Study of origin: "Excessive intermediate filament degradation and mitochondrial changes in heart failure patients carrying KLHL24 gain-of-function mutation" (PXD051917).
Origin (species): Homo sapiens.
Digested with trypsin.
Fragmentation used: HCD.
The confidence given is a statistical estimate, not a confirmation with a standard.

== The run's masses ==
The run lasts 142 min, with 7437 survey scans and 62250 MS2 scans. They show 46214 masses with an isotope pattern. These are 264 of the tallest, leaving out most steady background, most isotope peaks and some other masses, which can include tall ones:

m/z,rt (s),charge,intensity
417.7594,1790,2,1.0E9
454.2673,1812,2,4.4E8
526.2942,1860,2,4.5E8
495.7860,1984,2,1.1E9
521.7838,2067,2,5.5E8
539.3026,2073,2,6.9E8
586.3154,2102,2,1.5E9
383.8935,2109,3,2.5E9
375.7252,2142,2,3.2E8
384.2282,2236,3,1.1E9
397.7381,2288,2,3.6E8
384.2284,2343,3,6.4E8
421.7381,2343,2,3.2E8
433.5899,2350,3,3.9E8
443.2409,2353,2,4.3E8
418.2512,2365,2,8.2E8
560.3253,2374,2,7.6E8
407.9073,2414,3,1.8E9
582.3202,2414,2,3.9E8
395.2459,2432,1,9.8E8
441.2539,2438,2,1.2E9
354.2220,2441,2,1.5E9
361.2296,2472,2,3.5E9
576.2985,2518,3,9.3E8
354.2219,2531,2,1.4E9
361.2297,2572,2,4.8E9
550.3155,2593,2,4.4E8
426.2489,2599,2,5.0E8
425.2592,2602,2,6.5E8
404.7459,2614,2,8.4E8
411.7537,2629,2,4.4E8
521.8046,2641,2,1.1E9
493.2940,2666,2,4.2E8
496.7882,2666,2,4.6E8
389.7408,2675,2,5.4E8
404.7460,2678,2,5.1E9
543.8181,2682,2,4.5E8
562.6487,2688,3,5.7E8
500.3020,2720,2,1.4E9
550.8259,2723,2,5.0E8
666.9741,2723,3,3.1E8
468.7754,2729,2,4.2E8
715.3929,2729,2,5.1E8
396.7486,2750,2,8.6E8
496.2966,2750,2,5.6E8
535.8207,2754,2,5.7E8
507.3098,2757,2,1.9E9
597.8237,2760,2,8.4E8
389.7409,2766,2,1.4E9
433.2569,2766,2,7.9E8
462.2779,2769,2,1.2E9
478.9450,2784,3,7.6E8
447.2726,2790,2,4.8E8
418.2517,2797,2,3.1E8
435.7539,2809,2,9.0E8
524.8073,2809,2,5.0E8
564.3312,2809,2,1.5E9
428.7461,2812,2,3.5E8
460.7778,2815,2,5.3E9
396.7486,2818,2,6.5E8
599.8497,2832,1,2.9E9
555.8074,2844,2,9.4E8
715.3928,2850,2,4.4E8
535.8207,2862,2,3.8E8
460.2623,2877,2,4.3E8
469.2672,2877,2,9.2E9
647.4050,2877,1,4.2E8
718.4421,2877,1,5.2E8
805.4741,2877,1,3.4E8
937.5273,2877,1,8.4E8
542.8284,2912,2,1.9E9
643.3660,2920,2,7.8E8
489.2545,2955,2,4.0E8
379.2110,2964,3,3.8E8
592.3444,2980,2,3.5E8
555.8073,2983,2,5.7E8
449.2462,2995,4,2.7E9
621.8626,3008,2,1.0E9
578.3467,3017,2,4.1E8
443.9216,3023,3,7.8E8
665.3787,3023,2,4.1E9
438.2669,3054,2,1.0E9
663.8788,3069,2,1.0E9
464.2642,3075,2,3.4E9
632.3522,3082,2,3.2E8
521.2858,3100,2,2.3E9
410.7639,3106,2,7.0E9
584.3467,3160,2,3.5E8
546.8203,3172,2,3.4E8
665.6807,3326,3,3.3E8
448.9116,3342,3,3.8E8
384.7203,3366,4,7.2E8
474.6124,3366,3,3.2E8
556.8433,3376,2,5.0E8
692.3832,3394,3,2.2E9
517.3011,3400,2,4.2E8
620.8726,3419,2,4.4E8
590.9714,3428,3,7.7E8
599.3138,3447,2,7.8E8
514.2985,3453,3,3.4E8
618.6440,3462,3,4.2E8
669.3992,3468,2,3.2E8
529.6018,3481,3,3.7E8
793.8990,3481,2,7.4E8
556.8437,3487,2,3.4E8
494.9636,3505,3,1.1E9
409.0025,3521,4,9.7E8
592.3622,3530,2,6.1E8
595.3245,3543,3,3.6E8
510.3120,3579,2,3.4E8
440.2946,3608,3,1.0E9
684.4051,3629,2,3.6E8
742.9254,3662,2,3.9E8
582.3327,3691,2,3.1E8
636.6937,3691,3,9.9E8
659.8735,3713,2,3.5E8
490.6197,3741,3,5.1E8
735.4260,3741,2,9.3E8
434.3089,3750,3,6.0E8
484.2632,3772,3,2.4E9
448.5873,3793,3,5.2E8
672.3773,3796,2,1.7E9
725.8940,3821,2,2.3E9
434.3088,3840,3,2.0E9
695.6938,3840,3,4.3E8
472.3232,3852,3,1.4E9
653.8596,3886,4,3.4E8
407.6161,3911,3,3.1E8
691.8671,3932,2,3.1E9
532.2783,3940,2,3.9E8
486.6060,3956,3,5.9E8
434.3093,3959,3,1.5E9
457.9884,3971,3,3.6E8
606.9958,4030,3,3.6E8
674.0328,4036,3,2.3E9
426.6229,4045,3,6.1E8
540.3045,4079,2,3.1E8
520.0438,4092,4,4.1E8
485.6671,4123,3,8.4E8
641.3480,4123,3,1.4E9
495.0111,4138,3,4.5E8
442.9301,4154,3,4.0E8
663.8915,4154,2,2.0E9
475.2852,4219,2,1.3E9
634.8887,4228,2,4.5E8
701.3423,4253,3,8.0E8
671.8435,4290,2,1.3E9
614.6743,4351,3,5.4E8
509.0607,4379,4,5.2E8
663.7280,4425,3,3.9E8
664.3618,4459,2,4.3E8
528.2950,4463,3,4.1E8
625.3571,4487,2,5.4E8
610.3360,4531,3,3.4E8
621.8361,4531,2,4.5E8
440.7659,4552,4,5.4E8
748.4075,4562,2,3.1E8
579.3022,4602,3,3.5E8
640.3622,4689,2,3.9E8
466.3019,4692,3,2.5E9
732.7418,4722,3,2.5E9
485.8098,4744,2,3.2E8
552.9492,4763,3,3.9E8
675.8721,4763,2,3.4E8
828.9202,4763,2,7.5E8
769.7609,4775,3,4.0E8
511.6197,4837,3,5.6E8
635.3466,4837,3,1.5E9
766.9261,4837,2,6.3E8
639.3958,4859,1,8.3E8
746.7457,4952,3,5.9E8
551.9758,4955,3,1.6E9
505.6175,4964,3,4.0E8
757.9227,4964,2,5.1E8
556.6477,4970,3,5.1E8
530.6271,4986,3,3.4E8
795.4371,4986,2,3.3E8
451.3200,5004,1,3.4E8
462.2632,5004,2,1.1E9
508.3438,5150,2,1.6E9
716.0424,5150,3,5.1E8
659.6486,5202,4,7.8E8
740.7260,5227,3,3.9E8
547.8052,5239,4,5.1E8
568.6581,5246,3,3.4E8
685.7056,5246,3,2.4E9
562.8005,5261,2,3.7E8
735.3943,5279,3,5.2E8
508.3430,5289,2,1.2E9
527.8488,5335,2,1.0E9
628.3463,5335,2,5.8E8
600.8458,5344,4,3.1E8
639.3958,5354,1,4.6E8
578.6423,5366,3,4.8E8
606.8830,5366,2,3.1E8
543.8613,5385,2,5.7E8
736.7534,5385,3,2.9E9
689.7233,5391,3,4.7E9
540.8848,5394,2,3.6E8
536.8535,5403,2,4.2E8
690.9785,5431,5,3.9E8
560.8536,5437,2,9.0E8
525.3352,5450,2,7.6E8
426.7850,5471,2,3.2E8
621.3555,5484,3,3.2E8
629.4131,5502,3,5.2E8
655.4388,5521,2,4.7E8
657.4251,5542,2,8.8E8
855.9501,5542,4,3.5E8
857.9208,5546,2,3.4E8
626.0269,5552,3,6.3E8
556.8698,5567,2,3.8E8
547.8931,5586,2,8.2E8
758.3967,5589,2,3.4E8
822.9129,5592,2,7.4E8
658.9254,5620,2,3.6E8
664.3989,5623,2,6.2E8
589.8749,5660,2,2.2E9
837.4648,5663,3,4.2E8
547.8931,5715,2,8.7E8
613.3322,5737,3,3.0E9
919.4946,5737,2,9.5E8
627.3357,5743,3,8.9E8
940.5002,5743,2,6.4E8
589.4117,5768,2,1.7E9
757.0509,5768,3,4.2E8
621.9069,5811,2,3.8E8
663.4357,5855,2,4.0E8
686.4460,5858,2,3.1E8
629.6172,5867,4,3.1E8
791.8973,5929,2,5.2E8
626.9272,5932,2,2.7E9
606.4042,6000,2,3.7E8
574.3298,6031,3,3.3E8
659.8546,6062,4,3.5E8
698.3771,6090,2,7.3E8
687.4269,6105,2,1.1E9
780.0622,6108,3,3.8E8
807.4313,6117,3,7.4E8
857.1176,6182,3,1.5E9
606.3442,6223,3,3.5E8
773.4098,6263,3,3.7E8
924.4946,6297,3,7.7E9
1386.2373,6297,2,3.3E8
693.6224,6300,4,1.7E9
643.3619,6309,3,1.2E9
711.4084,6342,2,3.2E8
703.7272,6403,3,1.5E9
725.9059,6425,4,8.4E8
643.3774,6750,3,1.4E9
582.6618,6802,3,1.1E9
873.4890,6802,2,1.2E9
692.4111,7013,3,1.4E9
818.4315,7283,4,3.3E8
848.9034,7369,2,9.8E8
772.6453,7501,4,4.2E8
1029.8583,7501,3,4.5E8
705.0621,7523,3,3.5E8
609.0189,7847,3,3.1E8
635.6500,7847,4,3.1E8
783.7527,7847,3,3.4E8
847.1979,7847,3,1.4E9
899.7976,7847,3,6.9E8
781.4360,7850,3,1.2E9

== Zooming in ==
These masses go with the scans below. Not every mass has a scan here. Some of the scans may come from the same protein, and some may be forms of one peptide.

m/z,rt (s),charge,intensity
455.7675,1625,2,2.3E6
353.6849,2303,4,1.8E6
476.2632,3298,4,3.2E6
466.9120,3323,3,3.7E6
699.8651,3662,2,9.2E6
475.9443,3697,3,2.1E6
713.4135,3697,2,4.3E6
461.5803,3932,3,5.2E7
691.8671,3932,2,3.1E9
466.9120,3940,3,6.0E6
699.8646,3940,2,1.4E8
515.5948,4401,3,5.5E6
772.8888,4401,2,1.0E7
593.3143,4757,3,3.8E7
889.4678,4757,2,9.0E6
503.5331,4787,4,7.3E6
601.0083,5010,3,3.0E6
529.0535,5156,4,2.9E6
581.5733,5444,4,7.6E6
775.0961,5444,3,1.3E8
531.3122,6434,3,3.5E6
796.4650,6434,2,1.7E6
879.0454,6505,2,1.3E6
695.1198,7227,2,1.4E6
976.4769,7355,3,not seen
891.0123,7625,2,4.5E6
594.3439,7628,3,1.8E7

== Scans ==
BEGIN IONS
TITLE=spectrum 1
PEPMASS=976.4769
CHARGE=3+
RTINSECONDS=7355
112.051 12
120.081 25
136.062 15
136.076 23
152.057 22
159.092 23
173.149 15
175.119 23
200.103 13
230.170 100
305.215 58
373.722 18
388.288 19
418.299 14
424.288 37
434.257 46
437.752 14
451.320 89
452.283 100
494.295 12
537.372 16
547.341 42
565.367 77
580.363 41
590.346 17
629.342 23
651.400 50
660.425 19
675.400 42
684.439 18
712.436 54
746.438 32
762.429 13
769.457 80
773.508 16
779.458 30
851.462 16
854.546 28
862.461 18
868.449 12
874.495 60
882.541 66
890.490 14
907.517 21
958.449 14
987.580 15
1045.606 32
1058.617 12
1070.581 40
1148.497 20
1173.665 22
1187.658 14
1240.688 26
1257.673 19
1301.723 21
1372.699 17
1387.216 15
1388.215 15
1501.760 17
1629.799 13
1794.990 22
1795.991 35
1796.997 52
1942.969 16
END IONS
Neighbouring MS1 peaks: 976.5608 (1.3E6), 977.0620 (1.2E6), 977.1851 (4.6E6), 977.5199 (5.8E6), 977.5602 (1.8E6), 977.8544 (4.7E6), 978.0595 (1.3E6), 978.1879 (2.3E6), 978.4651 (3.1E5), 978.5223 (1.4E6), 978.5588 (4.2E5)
Interpretation: [TMTpro]-ELLLTLDDSFNDVGSDNSNQSSPR
Match confidence: fairly high
From: E3 ubiquitin-protein ligase TRIM36 (TRIM36, Q9NQ86)
Identified fragments: 175.119 = y1+, 1148.497 = y11+, 434.257 = b1+, 547.341 = b2+, 660.425 = b3+, 773.508 = b4+, 120.081 = imm F, 305.215 = intact tag
Apparently also in the isolation window: [TMTpro]-ELQAQIAELQEDFESEK[TMTpro]ASR, charge 3, m/z 977.18; its peaks: 675.400 = b3+, 746.438 = b4+, 874.495 = b5+, 987.580 = b6+, 1058.617 = b7+, 1187.658 = b8+, 1257.673 = y8+, 1372.699 = y9+, 1629.799 = y11+, 1942.969 = y14+

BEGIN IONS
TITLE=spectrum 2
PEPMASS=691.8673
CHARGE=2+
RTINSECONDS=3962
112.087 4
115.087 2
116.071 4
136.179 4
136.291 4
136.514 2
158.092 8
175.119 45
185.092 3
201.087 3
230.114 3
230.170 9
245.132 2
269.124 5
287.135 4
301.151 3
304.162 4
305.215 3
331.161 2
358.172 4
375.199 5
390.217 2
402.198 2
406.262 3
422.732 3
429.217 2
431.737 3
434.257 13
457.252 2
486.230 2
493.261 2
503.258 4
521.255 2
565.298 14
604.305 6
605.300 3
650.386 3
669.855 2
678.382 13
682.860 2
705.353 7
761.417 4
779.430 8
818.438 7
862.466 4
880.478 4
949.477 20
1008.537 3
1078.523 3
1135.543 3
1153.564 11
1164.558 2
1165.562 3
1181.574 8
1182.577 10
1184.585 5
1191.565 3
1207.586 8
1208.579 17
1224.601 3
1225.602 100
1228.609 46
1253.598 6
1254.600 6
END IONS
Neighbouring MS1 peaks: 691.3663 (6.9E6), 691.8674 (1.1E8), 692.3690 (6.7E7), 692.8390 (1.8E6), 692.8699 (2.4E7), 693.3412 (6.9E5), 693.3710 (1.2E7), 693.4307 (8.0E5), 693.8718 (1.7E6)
Interpretation: [TMTpro]-EMLTTQAER
Match confidence: high
From: Myosin regulatory light chain 2, ventricular/cardiac muscle isoform (MYL2, P10916)
Identified fragments: 175.119 = y1+, 304.162 = y2+, 375.199 = y3+, 503.258 = y4+, 604.305 = y5+, 705.353 = y6+, 818.438 = y7+, 949.477 = y8+, 434.257 = b1+, 565.298 = b2+, 678.382 = b3+, 779.430 = b4+, 880.478 = b5+, 1008.537 = b6+, 158.092 = y1-NH3+, 287.135 = y2-NH3+, 358.172 = y3-NH3+, 486.230 = y4-NH3+, 761.417 = b4-H2O+, 862.466 = b5-H2O+, 406.262 = a1+, 650.386 = a3+, 682.860 = prec-H2O++, 301.151 = int. TQA, 331.161 = int. TTQ, 402.198 = int. TTQA, 112.087 = imm R-NH3, 305.215 = intact tag

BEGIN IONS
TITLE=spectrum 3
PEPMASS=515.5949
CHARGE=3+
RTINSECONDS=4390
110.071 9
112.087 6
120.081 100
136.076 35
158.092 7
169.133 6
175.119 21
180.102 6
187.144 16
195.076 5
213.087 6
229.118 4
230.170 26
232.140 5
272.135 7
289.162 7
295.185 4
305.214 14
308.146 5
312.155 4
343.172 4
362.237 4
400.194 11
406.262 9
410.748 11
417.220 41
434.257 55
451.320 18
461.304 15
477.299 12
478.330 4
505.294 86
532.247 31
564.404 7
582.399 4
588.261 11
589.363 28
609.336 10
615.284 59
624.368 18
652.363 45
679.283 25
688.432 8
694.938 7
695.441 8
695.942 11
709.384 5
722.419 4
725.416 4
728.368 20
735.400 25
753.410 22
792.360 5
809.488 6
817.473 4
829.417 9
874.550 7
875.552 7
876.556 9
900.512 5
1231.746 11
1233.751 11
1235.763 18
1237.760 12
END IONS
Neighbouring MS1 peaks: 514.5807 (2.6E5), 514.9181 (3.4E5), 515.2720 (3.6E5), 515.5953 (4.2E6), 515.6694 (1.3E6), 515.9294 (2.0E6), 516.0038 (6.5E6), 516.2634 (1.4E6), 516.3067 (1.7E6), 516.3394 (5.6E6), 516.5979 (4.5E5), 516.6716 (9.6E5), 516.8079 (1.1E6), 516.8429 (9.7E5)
Interpretation: [TMTpro]-EAFTIM[Oxidation]DQNR
Match confidence: fairly high
Alternatives: [TMTpro]-EAFTLM[Oxidation]DQNR - very low
From: Myosin regulatory light chain 2, ventricular/cardiac muscle isoform (MYL2, P10916) (or a close relative)
Identified fragments (best match): 175.119 = y1+, 289.162 = y2+, 417.220 = y3+, 532.247 = y4+, 679.283 = y5+, 792.360 = y6+, 434.257 = b1+, 505.294 = b2+, 652.363 = b3+, 753.410 = b4+, 158.092 = y1-NH3+, 272.135 = y2-NH3+, 400.194 = y3-NH3+, 615.284 = y5-CH4SO+, 728.368 = y6-CH4SO+, 829.417 = y7-CH4SO+, 735.400 = b4-H2O+, 406.262 = a1+, 477.299 = a2+, 624.368 = a3+, 725.416 = a4+, 112.087 = imm R-NH3, 120.081 = imm F, 305.214 = intact tag

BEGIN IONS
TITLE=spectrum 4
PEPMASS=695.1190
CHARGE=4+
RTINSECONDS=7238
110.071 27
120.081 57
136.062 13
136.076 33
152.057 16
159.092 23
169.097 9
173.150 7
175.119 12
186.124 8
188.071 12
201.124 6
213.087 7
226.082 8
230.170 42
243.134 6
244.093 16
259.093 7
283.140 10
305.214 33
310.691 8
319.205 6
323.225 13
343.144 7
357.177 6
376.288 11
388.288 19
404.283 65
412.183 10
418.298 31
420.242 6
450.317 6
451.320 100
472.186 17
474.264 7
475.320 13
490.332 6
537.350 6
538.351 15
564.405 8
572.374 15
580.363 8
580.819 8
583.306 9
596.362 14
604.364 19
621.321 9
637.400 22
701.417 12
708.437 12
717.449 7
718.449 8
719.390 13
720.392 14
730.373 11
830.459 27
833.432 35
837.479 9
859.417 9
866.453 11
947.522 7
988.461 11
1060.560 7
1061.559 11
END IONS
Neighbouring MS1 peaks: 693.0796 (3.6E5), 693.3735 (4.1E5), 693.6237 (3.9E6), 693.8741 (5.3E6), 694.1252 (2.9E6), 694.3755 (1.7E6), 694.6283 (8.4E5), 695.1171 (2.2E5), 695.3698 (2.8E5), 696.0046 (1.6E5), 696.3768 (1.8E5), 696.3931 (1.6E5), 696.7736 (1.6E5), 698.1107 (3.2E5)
Interpretation: [TMTpro]-VPAEEPANELPMNEIEAWK[TMTpro] via the M+2 peak
Match confidence: fairly high
From: 5'-3' exonuclease PLD3 (PLD3, Q8IV08)
Identified fragments: 451.320 = y1+, 637.400 = y2+, 319.205 = y2++, 708.437 = y3+, 837.479 = y4+, 404.283 = b1+, 572.374 = b3+, 701.417 = b4+, 830.459 = b5+, 310.691 = y2-NH3++, 376.288 = a1+, 283.140 = int. PAN, 343.144 = int. PMN, 357.177 = int. NEL, 412.183 = int. EPAN, 472.186 = int. PMNE, 159.092 = imm W, 305.214 = intact tag

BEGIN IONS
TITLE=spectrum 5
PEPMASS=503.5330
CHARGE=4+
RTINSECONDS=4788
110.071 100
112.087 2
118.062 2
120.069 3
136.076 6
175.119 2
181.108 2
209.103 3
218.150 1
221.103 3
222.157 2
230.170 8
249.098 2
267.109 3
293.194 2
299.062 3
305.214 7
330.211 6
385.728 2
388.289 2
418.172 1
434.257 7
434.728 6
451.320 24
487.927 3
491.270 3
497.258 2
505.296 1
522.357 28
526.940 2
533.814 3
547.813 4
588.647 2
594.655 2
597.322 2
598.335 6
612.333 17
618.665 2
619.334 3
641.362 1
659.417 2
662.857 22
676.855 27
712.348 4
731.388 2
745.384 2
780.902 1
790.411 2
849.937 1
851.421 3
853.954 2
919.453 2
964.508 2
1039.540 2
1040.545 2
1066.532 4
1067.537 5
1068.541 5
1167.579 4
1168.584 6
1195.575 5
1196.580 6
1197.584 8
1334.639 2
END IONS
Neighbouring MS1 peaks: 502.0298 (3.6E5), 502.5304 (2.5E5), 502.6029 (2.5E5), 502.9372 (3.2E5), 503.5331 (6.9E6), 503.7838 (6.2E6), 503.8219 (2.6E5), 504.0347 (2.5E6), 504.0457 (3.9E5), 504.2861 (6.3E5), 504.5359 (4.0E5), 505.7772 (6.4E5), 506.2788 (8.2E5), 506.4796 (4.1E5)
Interpretation: [TMTpro]-EYDRLLEEHAK[TMTpro]
Match confidence: high
From: B-cell receptor-associated protein 31 (BCAP31, P51572)
Identified fragments: 451.320 = y1+, 522.357 = y2+, 659.417 = y3+, 330.211 = y3++, 434.257 = b1+, 597.322 = b2+, 712.348 = b3+, 434.728 = b4++, 491.270 = b5++, 547.813 = b6++, 612.333 = b7++, 676.855 = b8++, 745.384 = b9++, 497.258 = b9+++, 780.902 = b10++, 385.728 = y4-H2O++, 851.421 = b4-NH3+, 964.508 = b5-NH3+, 181.108 = int. HA-CO, 209.103 = int. HA, 249.098 = int. EH-H2O, 267.109 = int. EH, 110.071 = imm H, 112.087 = imm R-NH3, 136.076 = imm Y, 305.214 = intact tag

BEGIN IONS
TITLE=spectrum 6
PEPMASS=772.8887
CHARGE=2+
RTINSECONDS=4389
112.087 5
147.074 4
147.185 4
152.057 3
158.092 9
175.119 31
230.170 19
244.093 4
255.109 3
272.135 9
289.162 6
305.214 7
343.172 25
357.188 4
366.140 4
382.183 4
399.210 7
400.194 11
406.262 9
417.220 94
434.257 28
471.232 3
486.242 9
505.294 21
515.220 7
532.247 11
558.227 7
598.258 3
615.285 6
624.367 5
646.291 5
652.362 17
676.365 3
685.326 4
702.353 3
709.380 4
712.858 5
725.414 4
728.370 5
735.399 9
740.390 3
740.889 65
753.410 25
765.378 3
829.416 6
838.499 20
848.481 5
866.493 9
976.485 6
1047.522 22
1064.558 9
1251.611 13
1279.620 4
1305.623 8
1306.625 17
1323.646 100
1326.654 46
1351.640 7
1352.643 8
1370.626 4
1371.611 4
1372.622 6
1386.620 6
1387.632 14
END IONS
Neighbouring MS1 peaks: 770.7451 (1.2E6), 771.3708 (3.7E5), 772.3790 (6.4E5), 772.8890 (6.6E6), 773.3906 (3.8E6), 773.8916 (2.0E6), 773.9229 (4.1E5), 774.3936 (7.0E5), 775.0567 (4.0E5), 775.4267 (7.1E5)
The same neutral mass as scan 3, in a different charge state and at about the same time. Recurring here: that scan's b1+, b2+, b3+, b4+, y1+, y2+, y3+ and y4+.
Interpretation: [TMTpro]-EAFTIM[Oxidation]DQNR
Match confidence: fairly high
Alternatives: [TMTpro]-EAFTLM[Oxidation]DQNR - very low
From: Myosin regulatory light chain 2, ventricular/cardiac muscle isoform (MYL2, P10916) (or a close relative)
Identified fragments (best match): 175.119 = y1+, 289.162 = y2+, 417.220 = y3+, 532.247 = y4+, 434.257 = b1+, 505.294 = b2+, 652.362 = b3+, 753.410 = b4+, 866.493 = b5+, 158.092 = y1-NH3+, 272.135 = y2-NH3+, 399.210 = y3-H2O+, 400.194 = y3-NH3+, 515.220 = y4-NH3+, 615.285 = y5-CH4SO+, 728.370 = y6-CH4SO+, 829.416 = y7-CH4SO+, 976.485 = y8-CH4SO+, 1047.522 = y9-CH4SO+, 735.399 = b4-H2O+, 848.481 = b5-H2O+, 1064.558 = b7-CH4SO+, 1352.643 = b9-H2O+, 406.262 = a1+, 624.367 = a3+, 725.414 = a4+, 838.499 = a5+, 740.889 = prec-CH4SO++, 112.087 = imm R-NH3, 305.214 = intact tag

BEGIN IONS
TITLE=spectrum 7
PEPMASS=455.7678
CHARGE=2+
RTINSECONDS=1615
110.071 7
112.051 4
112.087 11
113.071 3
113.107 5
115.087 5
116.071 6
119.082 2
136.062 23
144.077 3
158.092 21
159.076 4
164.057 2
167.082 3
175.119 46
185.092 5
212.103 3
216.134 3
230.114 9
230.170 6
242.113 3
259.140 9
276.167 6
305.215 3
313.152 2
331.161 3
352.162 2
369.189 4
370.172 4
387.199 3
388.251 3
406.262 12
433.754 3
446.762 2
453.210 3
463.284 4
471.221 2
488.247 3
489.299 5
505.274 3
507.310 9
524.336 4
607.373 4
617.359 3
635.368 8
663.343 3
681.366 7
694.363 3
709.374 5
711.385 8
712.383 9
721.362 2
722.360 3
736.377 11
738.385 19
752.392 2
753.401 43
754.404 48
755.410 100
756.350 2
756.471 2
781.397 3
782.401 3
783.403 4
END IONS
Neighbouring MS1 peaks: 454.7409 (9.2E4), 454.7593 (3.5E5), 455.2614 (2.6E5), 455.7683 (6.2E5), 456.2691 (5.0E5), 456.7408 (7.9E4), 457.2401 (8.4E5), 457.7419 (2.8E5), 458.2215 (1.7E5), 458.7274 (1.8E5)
Interpretation: unidentified

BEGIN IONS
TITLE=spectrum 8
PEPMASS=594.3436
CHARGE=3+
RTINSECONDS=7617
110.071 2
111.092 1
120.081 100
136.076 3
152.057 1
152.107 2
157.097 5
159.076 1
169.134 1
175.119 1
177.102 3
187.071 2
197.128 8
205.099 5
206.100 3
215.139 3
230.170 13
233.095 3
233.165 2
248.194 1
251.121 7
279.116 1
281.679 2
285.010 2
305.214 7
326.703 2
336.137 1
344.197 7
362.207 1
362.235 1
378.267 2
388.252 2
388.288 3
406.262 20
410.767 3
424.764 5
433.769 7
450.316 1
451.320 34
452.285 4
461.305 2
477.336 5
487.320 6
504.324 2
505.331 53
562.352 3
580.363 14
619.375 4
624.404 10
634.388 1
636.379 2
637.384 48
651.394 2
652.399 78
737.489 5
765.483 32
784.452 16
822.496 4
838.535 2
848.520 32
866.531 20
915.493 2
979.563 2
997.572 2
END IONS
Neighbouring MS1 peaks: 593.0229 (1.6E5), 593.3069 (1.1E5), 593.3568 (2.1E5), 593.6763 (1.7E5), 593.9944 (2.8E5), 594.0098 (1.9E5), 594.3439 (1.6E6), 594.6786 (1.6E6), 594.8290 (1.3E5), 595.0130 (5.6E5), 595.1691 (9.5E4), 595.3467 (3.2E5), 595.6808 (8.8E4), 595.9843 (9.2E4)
Interpretation: [TMTpro]-TVFLTMFGEK[TMTpro]
Match confidence: high
From: Myosin regulatory light chain 2, ventricular/cardiac muscle isoform (MYL2, P10916) (or a close relative)
Identified fragments: 451.320 = y1+, 580.363 = y2+, 637.384 = y3+, 784.452 = y4+, 915.493 = y5+, 406.262 = b1+, 505.331 = b2+, 652.399 = b3+, 765.483 = b4+, 866.531 = b5+, 997.572 = b6+, 562.352 = y2-H2O+, 281.679 = y2-H2O++, 619.375 = y3-H2O+, 487.320 = b2-H2O+, 634.388 = b3-H2O+, 848.520 = b5-H2O+, 979.563 = b6-H2O+, 378.267 = a1+, 477.336 = a2+, 624.404 = a3+, 737.489 = a4+, 838.535 = a5+, 159.076 = int. GE-CO, 177.102 = int. FG-CO, 187.071 = int. GE, 197.128 = int. LT-H2O, 205.099 = int. FG, 215.139 = int. LT, 233.095 = int. TM, 251.121 = int. MF-CO, 279.116 = int. MF, 336.137 = int. MFG, 344.197 = int. FLT-H2O, 362.207 = int. FLT, 120.081 = imm F, 305.214 = intact tag

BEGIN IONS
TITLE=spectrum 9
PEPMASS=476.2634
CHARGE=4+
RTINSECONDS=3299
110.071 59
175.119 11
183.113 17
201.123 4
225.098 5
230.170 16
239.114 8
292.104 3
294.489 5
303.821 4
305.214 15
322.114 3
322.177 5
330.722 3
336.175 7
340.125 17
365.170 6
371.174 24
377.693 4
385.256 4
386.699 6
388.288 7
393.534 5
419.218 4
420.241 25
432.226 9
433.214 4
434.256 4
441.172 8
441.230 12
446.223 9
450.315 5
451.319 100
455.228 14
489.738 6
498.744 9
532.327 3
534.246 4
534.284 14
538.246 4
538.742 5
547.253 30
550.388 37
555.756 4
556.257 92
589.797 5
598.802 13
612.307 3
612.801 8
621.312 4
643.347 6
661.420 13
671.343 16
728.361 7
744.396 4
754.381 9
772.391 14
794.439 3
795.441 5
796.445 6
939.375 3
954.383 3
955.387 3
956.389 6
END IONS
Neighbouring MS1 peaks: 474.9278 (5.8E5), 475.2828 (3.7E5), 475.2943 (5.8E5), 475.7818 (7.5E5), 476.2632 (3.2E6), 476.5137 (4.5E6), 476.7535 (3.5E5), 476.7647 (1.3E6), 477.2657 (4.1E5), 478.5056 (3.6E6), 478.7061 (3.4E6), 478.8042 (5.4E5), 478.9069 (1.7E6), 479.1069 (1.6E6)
Interpretation: [TMTpro]-DNHTHSDIQVK[TMTpro]
Match confidence: high
From: 5'-3' exonuclease PLD3 (PLD3, Q8IV08)
Identified fragments: 451.319 = y1+, 550.388 = y2+, 420.241 = b1+, 534.284 = b2+, 671.343 = b3+, 336.175 = b3++, 772.391 = b4+, 386.699 = b4++, 455.228 = b5++, 303.821 = b5+++, 498.744 = b6++, 556.257 = b7++, 371.174 = b7+++, 612.801 = b8++, 661.420 = y3-NH3+, 754.381 = b4-H2O+, 377.693 = b4-H2O++, 446.223 = b5-H2O++, 489.738 = b6-H2O++, 547.253 = b7-H2O++, 643.347 = a3+, 744.396 = a4+, 225.098 = int. HS, 239.114 = int. HT, 322.114 = int. HSD-H2O, 340.125 = int. HSD, 441.172 = int. THSD, 110.071 = imm H, 305.214 = intact tag

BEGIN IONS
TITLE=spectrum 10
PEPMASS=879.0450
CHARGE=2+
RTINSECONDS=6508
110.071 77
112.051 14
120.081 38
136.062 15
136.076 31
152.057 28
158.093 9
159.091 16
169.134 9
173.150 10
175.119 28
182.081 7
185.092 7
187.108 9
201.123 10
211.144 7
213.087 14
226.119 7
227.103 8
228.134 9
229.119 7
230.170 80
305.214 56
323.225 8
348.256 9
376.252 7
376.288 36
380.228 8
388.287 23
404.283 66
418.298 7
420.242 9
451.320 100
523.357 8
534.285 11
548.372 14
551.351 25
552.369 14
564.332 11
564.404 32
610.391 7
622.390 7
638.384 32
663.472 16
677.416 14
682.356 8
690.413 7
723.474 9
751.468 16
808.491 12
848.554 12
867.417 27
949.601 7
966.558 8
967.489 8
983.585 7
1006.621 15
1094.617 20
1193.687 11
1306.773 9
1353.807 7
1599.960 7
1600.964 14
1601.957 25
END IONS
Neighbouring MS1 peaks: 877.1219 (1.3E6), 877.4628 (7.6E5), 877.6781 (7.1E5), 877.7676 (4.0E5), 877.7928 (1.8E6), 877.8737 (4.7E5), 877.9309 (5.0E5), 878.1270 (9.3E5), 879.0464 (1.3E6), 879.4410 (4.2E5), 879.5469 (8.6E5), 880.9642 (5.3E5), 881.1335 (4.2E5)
Interpretation: [TMTpro]-VFSNINIITK[TMTpro]
Match confidence: very low
Alternatives: [TMTpro]-VFSINNIITK[TMTpro] - very low
From: Ankyrin repeat and EF-hand domain-containing protein 1 (ANKEF1, Q9NU02), if the peptide is right
Identified fragments (best match): 451.320 = y1+, 552.369 = y2+, 1353.807 = y9+, 404.283 = b1+, 551.351 = b2+, 638.384 = b3+, 1306.773 = b9+, 376.288 = a1+, 523.357 = a2+, 610.391 = a3+, 120.081 = imm F, 305.214 = intact tag

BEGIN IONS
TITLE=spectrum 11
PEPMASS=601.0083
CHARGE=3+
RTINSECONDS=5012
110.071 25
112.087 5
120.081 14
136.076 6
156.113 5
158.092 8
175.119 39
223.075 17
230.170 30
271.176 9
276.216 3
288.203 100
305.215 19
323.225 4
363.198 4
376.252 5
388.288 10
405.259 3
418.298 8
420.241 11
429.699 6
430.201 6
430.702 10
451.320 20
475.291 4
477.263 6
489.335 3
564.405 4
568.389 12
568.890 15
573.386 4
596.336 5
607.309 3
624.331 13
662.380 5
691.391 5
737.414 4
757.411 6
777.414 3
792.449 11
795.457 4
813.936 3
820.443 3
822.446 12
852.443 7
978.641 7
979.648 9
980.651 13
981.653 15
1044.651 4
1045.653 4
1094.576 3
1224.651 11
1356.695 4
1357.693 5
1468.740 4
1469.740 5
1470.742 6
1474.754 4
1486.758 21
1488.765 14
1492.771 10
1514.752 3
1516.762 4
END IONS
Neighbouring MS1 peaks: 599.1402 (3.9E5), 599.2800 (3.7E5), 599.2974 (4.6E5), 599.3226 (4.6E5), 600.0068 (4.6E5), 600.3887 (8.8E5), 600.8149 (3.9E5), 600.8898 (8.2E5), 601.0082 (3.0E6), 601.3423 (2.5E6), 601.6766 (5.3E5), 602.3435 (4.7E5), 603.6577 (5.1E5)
Interpretation: [TMTpro]-DGFIDK[TMTpro]NDLR
Match confidence: high
From: Myosin regulatory light chain 2, ventricular/cardiac muscle isoform (MYL2, P10916)
Identified fragments: 175.119 = y1+, 288.203 = y2+, 475.291 = y5++, 691.391 = y9++, 420.241 = b1+, 477.263 = b2+, 624.331 = b3+, 737.414 = b4+, 852.443 = b5+, 757.411 = b8++, 158.092 = y1-NH3+, 271.176 = y2-NH3+, 596.336 = a3+, 662.380 = int. DK[TMTpro]N, 112.087 = imm R-NH3, 120.081 = imm F, 305.215 = intact tag

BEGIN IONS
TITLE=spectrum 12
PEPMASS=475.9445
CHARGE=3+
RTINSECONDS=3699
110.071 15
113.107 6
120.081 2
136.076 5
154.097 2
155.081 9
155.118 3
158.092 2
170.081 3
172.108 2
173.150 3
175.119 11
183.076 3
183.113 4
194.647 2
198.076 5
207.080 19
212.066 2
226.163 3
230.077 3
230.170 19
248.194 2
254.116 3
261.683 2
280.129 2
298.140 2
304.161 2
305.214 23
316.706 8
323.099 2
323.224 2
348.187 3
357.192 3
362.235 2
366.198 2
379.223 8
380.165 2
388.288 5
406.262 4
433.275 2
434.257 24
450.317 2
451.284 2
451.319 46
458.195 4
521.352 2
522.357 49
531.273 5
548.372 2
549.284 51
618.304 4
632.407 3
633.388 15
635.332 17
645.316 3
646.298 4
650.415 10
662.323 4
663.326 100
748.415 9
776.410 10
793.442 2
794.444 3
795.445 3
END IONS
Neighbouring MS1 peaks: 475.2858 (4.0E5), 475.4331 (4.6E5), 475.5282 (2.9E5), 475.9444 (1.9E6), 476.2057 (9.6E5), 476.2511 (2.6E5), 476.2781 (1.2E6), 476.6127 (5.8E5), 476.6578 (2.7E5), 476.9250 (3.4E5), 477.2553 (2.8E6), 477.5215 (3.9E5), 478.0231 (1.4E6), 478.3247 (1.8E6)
Interpretation: [TMTpro]-EDNIQAK[TMTpro]
Match confidence: high
From: La-related protein 7 (LARP7, Q4G0J3)
Identified fragments: 451.319 = y1+, 226.163 = y1++, 522.357 = y2+, 261.683 = y2++, 650.415 = y3+, 434.257 = b1+, 549.284 = b2+, 663.326 = b3+, 776.410 = b4+, 632.407 = y3-H2O+, 633.388 = y3-NH3+, 531.273 = b2-H2O+, 645.316 = b3-H2O+, 646.298 = b3-NH3+, 406.262 = a1+, 635.332 = a3+, 748.415 = a4+, 230.077 = int. DN, 305.214 = intact tag

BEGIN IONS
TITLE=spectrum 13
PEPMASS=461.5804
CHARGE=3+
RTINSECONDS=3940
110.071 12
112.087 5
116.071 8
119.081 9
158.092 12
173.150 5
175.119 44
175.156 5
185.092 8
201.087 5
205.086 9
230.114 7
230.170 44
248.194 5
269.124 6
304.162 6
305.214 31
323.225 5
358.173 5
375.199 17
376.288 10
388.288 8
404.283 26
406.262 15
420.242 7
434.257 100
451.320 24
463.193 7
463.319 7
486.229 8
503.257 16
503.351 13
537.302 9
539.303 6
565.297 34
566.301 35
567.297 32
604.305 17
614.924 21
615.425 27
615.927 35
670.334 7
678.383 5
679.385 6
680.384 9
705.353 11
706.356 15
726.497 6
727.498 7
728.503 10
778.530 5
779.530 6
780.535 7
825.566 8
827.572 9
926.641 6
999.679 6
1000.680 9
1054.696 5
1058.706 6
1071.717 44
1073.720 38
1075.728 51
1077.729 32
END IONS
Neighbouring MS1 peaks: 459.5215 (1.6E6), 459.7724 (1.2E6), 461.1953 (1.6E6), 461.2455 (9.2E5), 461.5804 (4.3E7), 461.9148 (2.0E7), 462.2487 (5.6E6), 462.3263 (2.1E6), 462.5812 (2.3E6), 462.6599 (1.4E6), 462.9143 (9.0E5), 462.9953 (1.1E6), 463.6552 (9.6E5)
The same neutral mass as scan 2, in a different charge state and at about the same time. Shared peaks include that scan's b2+, b3+, y1+, y2+, y3+, y4+, y5+ and y6+.
Interpretation: [TMTpro]-EMLTTQAER
Match confidence: high
From: Myosin regulatory light chain 2, ventricular/cardiac muscle isoform (MYL2, P10916)
Identified fragments: 175.119 = y1+, 304.162 = y2+, 375.199 = y3+, 503.257 = y4+, 604.305 = y5+, 705.353 = y6+, 434.257 = b1+, 565.297 = b2+, 678.383 = b3+, 158.092 = y1-NH3+, 358.173 = y3-NH3+, 486.229 = y4-NH3+, 406.262 = a1+, 537.302 = a2+, 112.087 = imm R-NH3, 305.214 = intact tag

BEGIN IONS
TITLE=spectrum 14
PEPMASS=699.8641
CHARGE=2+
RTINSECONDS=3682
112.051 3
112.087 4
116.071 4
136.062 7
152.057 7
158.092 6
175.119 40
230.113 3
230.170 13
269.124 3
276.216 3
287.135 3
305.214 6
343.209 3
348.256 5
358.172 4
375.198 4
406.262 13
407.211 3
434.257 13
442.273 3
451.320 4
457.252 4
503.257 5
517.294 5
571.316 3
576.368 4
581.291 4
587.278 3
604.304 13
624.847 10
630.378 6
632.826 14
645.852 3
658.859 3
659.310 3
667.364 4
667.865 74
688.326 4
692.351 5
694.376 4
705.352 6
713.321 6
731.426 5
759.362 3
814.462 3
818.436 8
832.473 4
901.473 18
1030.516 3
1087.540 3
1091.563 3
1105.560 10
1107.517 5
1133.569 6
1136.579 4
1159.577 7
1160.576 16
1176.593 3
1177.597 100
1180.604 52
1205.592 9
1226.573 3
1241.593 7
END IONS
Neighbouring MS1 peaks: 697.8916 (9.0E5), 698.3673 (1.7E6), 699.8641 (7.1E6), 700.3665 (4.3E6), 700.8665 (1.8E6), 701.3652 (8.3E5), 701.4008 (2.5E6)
Compared with scan 2, this peptide measures about 15.99 Da heavier. The peaks in common include scan 2's b1+, y1+, y3+, y4+, y5+, y6+ and y7+. Moved by the same mass: that scan's b2+ to 581.291, b3+ to 694.376.
Interpretation: [TMTpro]-EM[Oxidation]LTTQAER
Match confidence: high
From: Myosin regulatory light chain 2, ventricular/cardiac muscle isoform (MYL2, P10916)
Identified fragments: 175.119 = y1+, 375.198 = y3+, 503.257 = y4+, 604.304 = y5+, 705.352 = y6+, 818.436 = y7+, 434.257 = b1+, 581.291 = b2+, 694.376 = b3+, 158.092 = y1-NH3+, 287.135 = y2-NH3+, 358.172 = y3-NH3+, 587.278 = y5-NH3+, 688.326 = y6-NH3+, 901.473 = y8-CH4SO+, 517.294 = b2-CH4SO+, 630.378 = b3-CH4SO+, 731.426 = b4-CH4SO+, 832.473 = b5-CH4SO+, 406.262 = a1+, 667.865 = prec-CH4SO++, 112.087 = imm R-NH3, 305.214 = intact tag

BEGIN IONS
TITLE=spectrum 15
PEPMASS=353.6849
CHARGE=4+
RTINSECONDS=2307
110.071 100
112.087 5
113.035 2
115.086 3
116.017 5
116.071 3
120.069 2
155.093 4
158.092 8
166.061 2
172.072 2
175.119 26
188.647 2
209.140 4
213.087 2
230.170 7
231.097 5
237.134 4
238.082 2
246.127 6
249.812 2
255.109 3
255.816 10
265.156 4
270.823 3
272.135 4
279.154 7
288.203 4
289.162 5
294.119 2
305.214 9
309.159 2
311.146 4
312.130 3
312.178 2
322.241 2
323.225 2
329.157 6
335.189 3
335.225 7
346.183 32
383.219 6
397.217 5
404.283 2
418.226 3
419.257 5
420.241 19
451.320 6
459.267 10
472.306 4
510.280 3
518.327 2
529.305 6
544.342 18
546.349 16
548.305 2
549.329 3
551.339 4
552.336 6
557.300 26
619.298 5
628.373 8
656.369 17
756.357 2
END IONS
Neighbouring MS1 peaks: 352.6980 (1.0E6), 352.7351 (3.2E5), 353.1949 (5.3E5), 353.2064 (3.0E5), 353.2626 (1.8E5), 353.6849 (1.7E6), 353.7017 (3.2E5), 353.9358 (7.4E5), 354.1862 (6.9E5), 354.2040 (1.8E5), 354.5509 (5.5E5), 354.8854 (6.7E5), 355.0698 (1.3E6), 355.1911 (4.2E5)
Interpretation: [TMTpro]-DHVHC[Carbamidomethyl]LGNR
Match confidence: high
From: TM2 domain-containing protein 3 (TM2D3, Q9BRN9)
Identified fragments: 175.119 = y1+, 289.162 = y2+, 346.183 = y3+, 459.267 = y4+, 619.298 = y5+, 756.357 = y6+, 420.241 = b1+, 557.300 = b2+, 279.154 = b2++, 656.369 = b3+, 397.217 = b4++, 158.092 = y1-NH3+, 272.135 = y2-NH3+, 329.157 = y3-NH3+, 529.305 = a2+, 628.373 = a3+, 172.072 = int. GN, 209.140 = int. HV-CO, 237.134 = int. HV, 110.071 = imm H, 112.087 = imm R-NH3, 305.214 = intact tag

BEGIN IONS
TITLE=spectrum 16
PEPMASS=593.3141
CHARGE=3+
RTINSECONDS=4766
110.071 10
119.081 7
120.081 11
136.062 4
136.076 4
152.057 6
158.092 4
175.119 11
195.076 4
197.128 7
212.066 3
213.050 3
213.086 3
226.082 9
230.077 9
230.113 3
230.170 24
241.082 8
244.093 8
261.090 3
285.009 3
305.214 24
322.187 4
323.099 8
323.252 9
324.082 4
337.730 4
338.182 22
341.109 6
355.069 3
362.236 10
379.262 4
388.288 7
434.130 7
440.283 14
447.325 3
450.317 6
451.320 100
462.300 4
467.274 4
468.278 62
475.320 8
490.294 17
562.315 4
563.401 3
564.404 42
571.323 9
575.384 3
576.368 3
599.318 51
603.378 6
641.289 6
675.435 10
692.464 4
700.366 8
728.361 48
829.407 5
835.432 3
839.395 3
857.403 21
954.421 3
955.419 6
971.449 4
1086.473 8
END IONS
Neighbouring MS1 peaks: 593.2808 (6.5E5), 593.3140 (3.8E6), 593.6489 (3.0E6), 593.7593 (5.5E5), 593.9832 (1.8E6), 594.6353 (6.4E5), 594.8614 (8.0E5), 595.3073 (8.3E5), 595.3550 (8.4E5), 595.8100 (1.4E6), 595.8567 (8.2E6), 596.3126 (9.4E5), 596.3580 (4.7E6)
Interpretation: [TMTpro]-YMEENDQLK[TMTpro]
Match confidence: high
From: B-cell receptor-associated protein 31 (BCAP31, P51572)
Identified fragments: 451.320 = y1+, 564.404 = y2+, 692.464 = y3+, 468.278 = b1+, 599.318 = b2+, 728.361 = b3+, 857.403 = b4+, 971.449 = b5+, 1086.473 = b6+, 675.435 = y3-NH3+, 839.395 = b4-H2O+, 954.421 = b5-NH3+, 440.283 = a1+, 571.323 = a2+, 700.366 = a3+, 829.407 = a4+, 226.082 = int. EN-H2O, 230.077 = int. ND, 244.093 = int. EN, 261.090 = int. ME, 136.076 = imm Y, 305.214 = intact tag

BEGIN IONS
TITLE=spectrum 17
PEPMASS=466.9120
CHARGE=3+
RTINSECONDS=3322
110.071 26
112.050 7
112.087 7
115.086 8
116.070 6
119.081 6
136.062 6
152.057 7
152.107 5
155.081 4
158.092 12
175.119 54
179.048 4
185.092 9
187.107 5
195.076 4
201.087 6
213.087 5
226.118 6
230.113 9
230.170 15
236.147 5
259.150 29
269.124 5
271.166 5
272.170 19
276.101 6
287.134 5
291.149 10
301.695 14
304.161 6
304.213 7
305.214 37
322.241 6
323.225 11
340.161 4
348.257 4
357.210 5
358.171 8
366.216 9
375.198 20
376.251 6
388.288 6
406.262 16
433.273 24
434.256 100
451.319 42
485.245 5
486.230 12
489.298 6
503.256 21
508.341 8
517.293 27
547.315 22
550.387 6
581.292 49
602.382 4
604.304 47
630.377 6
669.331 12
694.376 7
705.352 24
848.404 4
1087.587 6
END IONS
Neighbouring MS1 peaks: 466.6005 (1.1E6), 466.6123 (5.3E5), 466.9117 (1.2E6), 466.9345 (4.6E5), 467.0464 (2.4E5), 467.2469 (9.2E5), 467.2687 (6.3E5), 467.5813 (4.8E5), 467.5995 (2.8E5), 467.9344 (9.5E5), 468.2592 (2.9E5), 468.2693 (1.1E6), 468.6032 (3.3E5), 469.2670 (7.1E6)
Same neutral mass as scan 14, at another charge, but 6 min earlier. Shared peaks include that scan's b1+, b2+, b3+, y1+, y3+, y4+, y5+ and y6+.
Interpretation: [TMTpro]-EM[Oxidation]LTTQAER
Match confidence: high
From: Myosin regulatory light chain 2, ventricular/cardiac muscle isoform (MYL2, P10916)
Identified fragments: 175.119 = y1+, 304.161 = y2+, 375.198 = y3+, 503.256 = y4+, 604.304 = y5+, 705.352 = y6+, 434.256 = b1+, 581.292 = b2+, 694.376 = b3+, 158.092 = y1-NH3+, 287.134 = y2-NH3+, 358.171 = y3-NH3+, 485.245 = y4-H2O+, 486.230 = y4-NH3+, 517.293 = b2-CH4SO+, 630.377 = b3-CH4SO+, 406.262 = a1+, 201.087 = int. AE, 230.113 = int. TQ, 112.087 = imm R-NH3, 305.214 = intact tag

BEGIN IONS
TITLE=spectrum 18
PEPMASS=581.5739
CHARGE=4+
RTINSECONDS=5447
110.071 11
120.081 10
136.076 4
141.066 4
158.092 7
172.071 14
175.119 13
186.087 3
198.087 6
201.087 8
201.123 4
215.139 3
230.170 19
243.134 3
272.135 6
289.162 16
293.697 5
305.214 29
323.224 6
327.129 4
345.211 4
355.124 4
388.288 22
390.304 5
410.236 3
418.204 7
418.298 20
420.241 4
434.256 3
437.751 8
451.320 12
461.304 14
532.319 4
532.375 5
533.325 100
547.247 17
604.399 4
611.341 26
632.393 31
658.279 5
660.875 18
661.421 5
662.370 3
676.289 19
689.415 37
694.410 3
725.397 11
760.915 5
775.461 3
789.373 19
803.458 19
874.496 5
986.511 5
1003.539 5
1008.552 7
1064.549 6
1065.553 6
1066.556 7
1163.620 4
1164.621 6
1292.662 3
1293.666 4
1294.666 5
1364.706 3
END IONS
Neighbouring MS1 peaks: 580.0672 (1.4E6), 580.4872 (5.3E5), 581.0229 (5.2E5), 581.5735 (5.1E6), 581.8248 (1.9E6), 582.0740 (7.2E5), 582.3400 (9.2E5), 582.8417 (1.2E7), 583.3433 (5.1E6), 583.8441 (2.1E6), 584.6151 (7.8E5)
Interpretation: [TMTpro]-LDVGNAEVK[TMTpro]LEEENR
Match confidence: high
From: B-cell receptor-associated protein 31 (BCAP31, P51572)
Identified fragments: 175.119 = y1+, 289.162 = y2+, 418.204 = y3+, 547.247 = y4+, 676.289 = y5+, 789.373 = y6+, 611.341 = y7++, 660.875 = y8++, 725.397 = y9++, 760.915 = y10++, 418.298 = b1+, 533.325 = b2+, 632.393 = b3+, 689.415 = b4+, 803.458 = b5+, 874.496 = b6+, 1003.539 = b7+, 158.092 = y1-NH3+, 272.135 = y2-NH3+, 658.279 = y5-H2O+, 986.511 = b7-NH3+, 390.304 = a1+, 604.399 = a3+, 661.421 = a4+, 775.461 = a5+, 172.071 = int. GN, 186.087 = int. NA, 201.087 = int. AE, 215.139 = int. LE-CO, 243.134 = int. LE, 532.375 = int. VK[TMTpro], 305.214 = intact tag

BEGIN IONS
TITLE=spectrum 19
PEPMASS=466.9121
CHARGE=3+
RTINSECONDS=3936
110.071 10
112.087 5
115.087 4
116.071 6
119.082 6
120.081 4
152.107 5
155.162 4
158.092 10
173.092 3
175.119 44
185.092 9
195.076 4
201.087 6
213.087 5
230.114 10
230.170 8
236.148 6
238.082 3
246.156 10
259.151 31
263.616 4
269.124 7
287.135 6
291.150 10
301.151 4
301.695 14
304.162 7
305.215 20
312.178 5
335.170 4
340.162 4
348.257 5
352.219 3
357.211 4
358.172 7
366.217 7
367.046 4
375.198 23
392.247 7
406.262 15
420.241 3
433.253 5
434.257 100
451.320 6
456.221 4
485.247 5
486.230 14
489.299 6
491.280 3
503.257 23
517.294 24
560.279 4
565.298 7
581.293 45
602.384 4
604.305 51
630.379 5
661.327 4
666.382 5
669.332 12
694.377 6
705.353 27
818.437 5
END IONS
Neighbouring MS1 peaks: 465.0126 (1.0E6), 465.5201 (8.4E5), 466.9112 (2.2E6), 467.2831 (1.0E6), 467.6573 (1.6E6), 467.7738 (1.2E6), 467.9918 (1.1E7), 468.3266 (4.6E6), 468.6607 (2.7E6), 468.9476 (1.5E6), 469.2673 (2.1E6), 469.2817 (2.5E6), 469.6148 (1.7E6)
The same precursor as scan 17, but 10 min later. Shared peaks include scan 17's b2+, b3+, y1+, y2+, y3+, y4+, y5+ and y6+.
Interpretation: [TMTpro]-EM[Oxidation]LTTQAER
Match confidence: high
From: Myosin regulatory light chain 2, ventricular/cardiac muscle isoform (MYL2, P10916)
Identified fragments: 175.119 = y1+, 304.162 = y2+, 375.198 = y3+, 503.257 = y4+, 604.305 = y5+, 705.353 = y6+, 818.437 = y7+, 434.257 = b1+, 581.293 = b2+, 694.377 = b3+, 158.092 = y1-NH3+, 287.135 = y2-NH3+, 358.172 = y3-NH3+, 485.247 = y4-H2O+, 486.230 = y4-NH3+, 517.294 = b2-CH4SO+, 630.379 = b3-CH4SO+, 406.262 = a1+, 666.382 = a3+, 173.092 = int. AE-CO, 201.087 = int. AE, 230.114 = int. TQ, 301.151 = int. TQA, 112.087 = imm R-NH3, 305.215 = intact tag

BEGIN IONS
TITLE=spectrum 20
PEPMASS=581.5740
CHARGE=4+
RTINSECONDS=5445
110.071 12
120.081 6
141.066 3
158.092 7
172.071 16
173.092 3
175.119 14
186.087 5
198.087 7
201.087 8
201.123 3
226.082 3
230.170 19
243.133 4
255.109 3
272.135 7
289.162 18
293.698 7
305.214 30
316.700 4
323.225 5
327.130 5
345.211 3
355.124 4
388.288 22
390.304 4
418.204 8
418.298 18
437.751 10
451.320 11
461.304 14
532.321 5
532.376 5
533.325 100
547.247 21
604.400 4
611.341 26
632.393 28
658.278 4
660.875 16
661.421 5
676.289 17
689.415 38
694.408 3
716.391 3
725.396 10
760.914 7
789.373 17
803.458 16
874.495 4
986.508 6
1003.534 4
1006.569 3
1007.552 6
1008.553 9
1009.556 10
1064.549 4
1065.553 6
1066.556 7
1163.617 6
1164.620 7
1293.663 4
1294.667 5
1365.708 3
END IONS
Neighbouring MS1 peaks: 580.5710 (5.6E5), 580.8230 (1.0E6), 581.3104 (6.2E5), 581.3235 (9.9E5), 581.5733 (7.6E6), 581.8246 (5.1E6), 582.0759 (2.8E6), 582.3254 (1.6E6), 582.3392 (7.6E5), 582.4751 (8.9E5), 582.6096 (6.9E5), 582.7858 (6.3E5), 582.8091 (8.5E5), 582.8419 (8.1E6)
The same precursor as scan 18 and at about the same time. The peaks in common include that scan's y3+, y4+, y5+, y6+, y7++, y8++, y9++ and y10++.
Interpretation: [TMTpro]-LDVGNAEVK[TMTpro]LEEENR
Match confidence: high
From: B-cell receptor-associated protein 31 (BCAP31, P51572)
Identified fragments: 175.119 = y1+, 289.162 = y2+, 418.204 = y3+, 547.247 = y4+, 676.289 = y5+, 789.373 = y6+, 611.341 = y7++, 660.875 = y8++, 725.396 = y9++, 760.914 = y10++, 418.298 = b1+, 533.325 = b2+, 632.393 = b3+, 689.415 = b4+, 803.458 = b5+, 874.495 = b6+, 1003.534 = b7+, 158.092 = y1-NH3+, 272.135 = y2-NH3+, 658.278 = y5-H2O+, 716.391 = y9-H2O++, 986.508 = b7-NH3+, 1009.556 = b13-NH3++, 390.304 = a1+, 604.400 = a3+, 661.421 = a4+, 172.071 = int. GN, 173.092 = int. AE-CO, 186.087 = int. NA, 201.087 = int. AE, 243.133 = int. LE, 532.376 = int. VK[TMTpro], 305.214 = intact tag

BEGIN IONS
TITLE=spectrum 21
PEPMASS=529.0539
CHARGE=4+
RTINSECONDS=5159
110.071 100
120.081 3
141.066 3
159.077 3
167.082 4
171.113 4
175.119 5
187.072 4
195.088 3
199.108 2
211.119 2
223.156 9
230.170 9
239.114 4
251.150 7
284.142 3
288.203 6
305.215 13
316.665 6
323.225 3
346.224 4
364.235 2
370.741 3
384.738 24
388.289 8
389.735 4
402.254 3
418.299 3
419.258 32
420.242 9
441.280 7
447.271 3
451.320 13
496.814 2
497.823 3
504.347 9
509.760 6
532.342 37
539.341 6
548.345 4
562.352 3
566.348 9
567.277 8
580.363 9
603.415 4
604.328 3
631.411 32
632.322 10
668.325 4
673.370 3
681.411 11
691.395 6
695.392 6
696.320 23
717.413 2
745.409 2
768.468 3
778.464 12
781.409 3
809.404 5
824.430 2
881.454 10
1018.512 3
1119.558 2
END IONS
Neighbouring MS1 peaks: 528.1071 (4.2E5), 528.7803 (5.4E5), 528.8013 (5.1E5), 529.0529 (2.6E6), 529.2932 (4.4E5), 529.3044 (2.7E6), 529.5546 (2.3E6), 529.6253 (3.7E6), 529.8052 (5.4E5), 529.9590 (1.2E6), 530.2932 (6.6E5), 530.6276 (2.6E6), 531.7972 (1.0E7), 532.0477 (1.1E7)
Interpretation: [TMTpro]-NLVHIITHGEEK[TMTpro]D
Match confidence: high
From: Myosin regulatory light chain 2, ventricular/cardiac muscle isoform (MYL2, P10916)
Identified fragments: 566.348 = y2+, 695.392 = y3+, 824.430 = y4+, 881.454 = y5+, 1018.512 = y6+, 509.760 = y6++, 1119.558 = y7+, 673.370 = y9++, 419.258 = b1+, 532.342 = b2+, 631.411 = b3+, 768.468 = b4+, 384.738 = b4++, 441.280 = b5++, 497.823 = b6++, 548.345 = b7++, 539.341 = b7-H2O++, 504.347 = a2+, 603.415 = a3+, 159.077 = int. GE-CO, 187.072 = int. GE, 195.088 = int. HG, 211.119 = int. TH-CO, 223.156 = int. HI-CO, 239.114 = int. TH, 251.150 = int. HI, 364.235 = int. HII, 562.352 = int. EK[TMTpro], 691.395 = int. EEK[TMTpro], 110.071 = imm H, 305.215 = intact tag
Apparently also in the isolation window: [TMTpro]-DM[Oxidation]ELPTEK[TMTpro], charge 3, m/z 529.63; its peaks: 451.320 = y1+, 567.277 = b2+, 580.363 = y2+, 681.411 = y3+, 696.320 = b3+, 778.464 = y4+, 809.404 = b4+

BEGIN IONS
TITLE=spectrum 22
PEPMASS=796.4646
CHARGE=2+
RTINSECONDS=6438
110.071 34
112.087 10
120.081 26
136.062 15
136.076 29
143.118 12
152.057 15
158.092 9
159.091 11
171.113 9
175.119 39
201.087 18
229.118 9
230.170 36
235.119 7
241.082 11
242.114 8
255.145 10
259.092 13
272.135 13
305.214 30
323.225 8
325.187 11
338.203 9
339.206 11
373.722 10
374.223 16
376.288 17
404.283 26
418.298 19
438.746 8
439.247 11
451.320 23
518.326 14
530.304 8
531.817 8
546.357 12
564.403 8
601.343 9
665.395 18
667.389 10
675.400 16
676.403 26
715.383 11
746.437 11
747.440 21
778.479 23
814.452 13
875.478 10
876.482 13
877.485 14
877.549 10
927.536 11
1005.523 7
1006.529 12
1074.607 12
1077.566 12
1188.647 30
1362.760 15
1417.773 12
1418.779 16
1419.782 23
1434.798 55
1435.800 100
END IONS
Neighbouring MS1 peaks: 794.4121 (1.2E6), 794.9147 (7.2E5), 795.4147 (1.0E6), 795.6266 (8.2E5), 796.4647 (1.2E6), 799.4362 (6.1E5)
Interpretation: [TMTpro]-VNFLVNAAGINR
Match confidence: high
From: 3-oxoacyl-[acyl-carrier-protein] reductase (CBR4, Q8N4T8)
Identified fragments: 175.119 = y1+, 530.304 = y5+, 601.343 = y6+, 715.383 = y7+, 814.452 = y8+, 927.536 = y9+, 1074.607 = y10+, 1188.647 = y11+, 404.283 = b1+, 518.326 = b2+, 665.395 = b3+, 778.479 = b4+, 877.549 = b5+, 158.092 = y1-NH3+, 272.135 = y2-NH3+, 376.288 = a1+, 112.087 = imm R-NH3, 120.081 = imm F, 305.214 = intact tag

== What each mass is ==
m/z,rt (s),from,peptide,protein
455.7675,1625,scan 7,unknown,-
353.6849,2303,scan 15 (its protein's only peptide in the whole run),[TMTpro]-DHVHC[Carbamidomethyl]LGNR,TM2D3 (rests on one peptide)
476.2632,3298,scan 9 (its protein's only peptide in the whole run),[TMTpro]-DNHTHSDIQVK[TMTpro],PLD3 (rests on one peptide)
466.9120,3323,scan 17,[TMTpro]-EM[Oxidation]LTTQAER,MYL2
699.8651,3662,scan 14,[TMTpro]-EM[Oxidation]LTTQAER,MYL2
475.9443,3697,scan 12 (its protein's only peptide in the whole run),[TMTpro]-EDNIQAK[TMTpro],LARP7 (rests on one peptide)
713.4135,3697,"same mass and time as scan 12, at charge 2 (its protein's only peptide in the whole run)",[TMTpro]-EDNIQAK[TMTpro],LARP7 (rests on one peptide)
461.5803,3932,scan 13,[TMTpro]-EMLTTQAER,MYL2
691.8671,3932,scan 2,[TMTpro]-EMLTTQAER,MYL2
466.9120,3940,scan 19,[TMTpro]-EM[Oxidation]LTTQAER,MYL2
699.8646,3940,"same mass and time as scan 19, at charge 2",[TMTpro]-EM[Oxidation]LTTQAER,MYL2
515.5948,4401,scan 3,[TMTpro]-EAFTIM[Oxidation]DQNR,MYL2 (or a close relative)
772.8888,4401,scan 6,[TMTpro]-EAFTIM[Oxidation]DQNR,MYL2 (or a close relative)
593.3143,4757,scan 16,[TMTpro]-YMEENDQLK[TMTpro],BCAP31
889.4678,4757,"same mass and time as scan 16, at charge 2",[TMTpro]-YMEENDQLK[TMTpro],BCAP31
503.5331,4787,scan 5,[TMTpro]-EYDRLLEEHAK[TMTpro],BCAP31
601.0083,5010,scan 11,[TMTpro]-DGFIDK[TMTpro]NDLR,MYL2
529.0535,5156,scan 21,[TMTpro]-NLVHIITHGEEK[TMTpro]D,MYL2
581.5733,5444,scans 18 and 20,[TMTpro]-LDVGNAEVK[TMTpro]LEEENR,BCAP31
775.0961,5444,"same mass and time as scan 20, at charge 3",[TMTpro]-LDVGNAEVK[TMTpro]LEEENR,BCAP31
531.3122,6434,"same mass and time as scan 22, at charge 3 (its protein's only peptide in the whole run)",[TMTpro]-VNFLVNAAGINR,CBR4 (rests on one peptide)
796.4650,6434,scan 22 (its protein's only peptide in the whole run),[TMTpro]-VNFLVNAAGINR,CBR4 (rests on one peptide)
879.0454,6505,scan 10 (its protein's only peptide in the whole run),[TMTpro]-VFSNINIITK[TMTpro] (only a guess),"ANKEF1, if the peptide is right (rests on one peptide)"
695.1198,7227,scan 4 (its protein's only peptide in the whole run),[TMTpro]-VPAEEPANELPMNEIEAWK[TMTpro] via the M+2 peak,PLD3 (rests on one peptide)
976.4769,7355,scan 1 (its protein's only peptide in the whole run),[TMTpro]-ELLLTLDDSFNDVGSDNSNQSSPR,TRIM36 (rests on one peptide)
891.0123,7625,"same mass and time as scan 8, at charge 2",[TMTpro]-TVFLTMFGEK[TMTpro],MYL2 (or a close relative)
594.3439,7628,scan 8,[TMTpro]-TVFLTMFGEK[TMTpro],MYL2 (or a close relative)

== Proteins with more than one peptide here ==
- Scans 2, 3, 6, 8, 11, 13, 14, 17, 19 and 21: 5 peptides of Myosin regulatory light chain 2, ventricular/cardiac muscle isoform (MYL2, P10916). These scans cover residues 31-50, 80-89, 121-129 and 154-166 of its 166 residues. 2 of the peptides could also come from a close relative.
- Scans 4 and 9: 2 peptides of 5'-3' exonuclease PLD3 (PLD3, Q8IV08). These scans cover residues 12-30 and 386-396 of its 490 residues.
- Scans 5, 16, 18 and 20: 3 peptides of B-cell receptor-associated protein 31 (BCAP31, P51572). These scans cover residues 150-158, 168-182 and 222-232 of its 246 residues.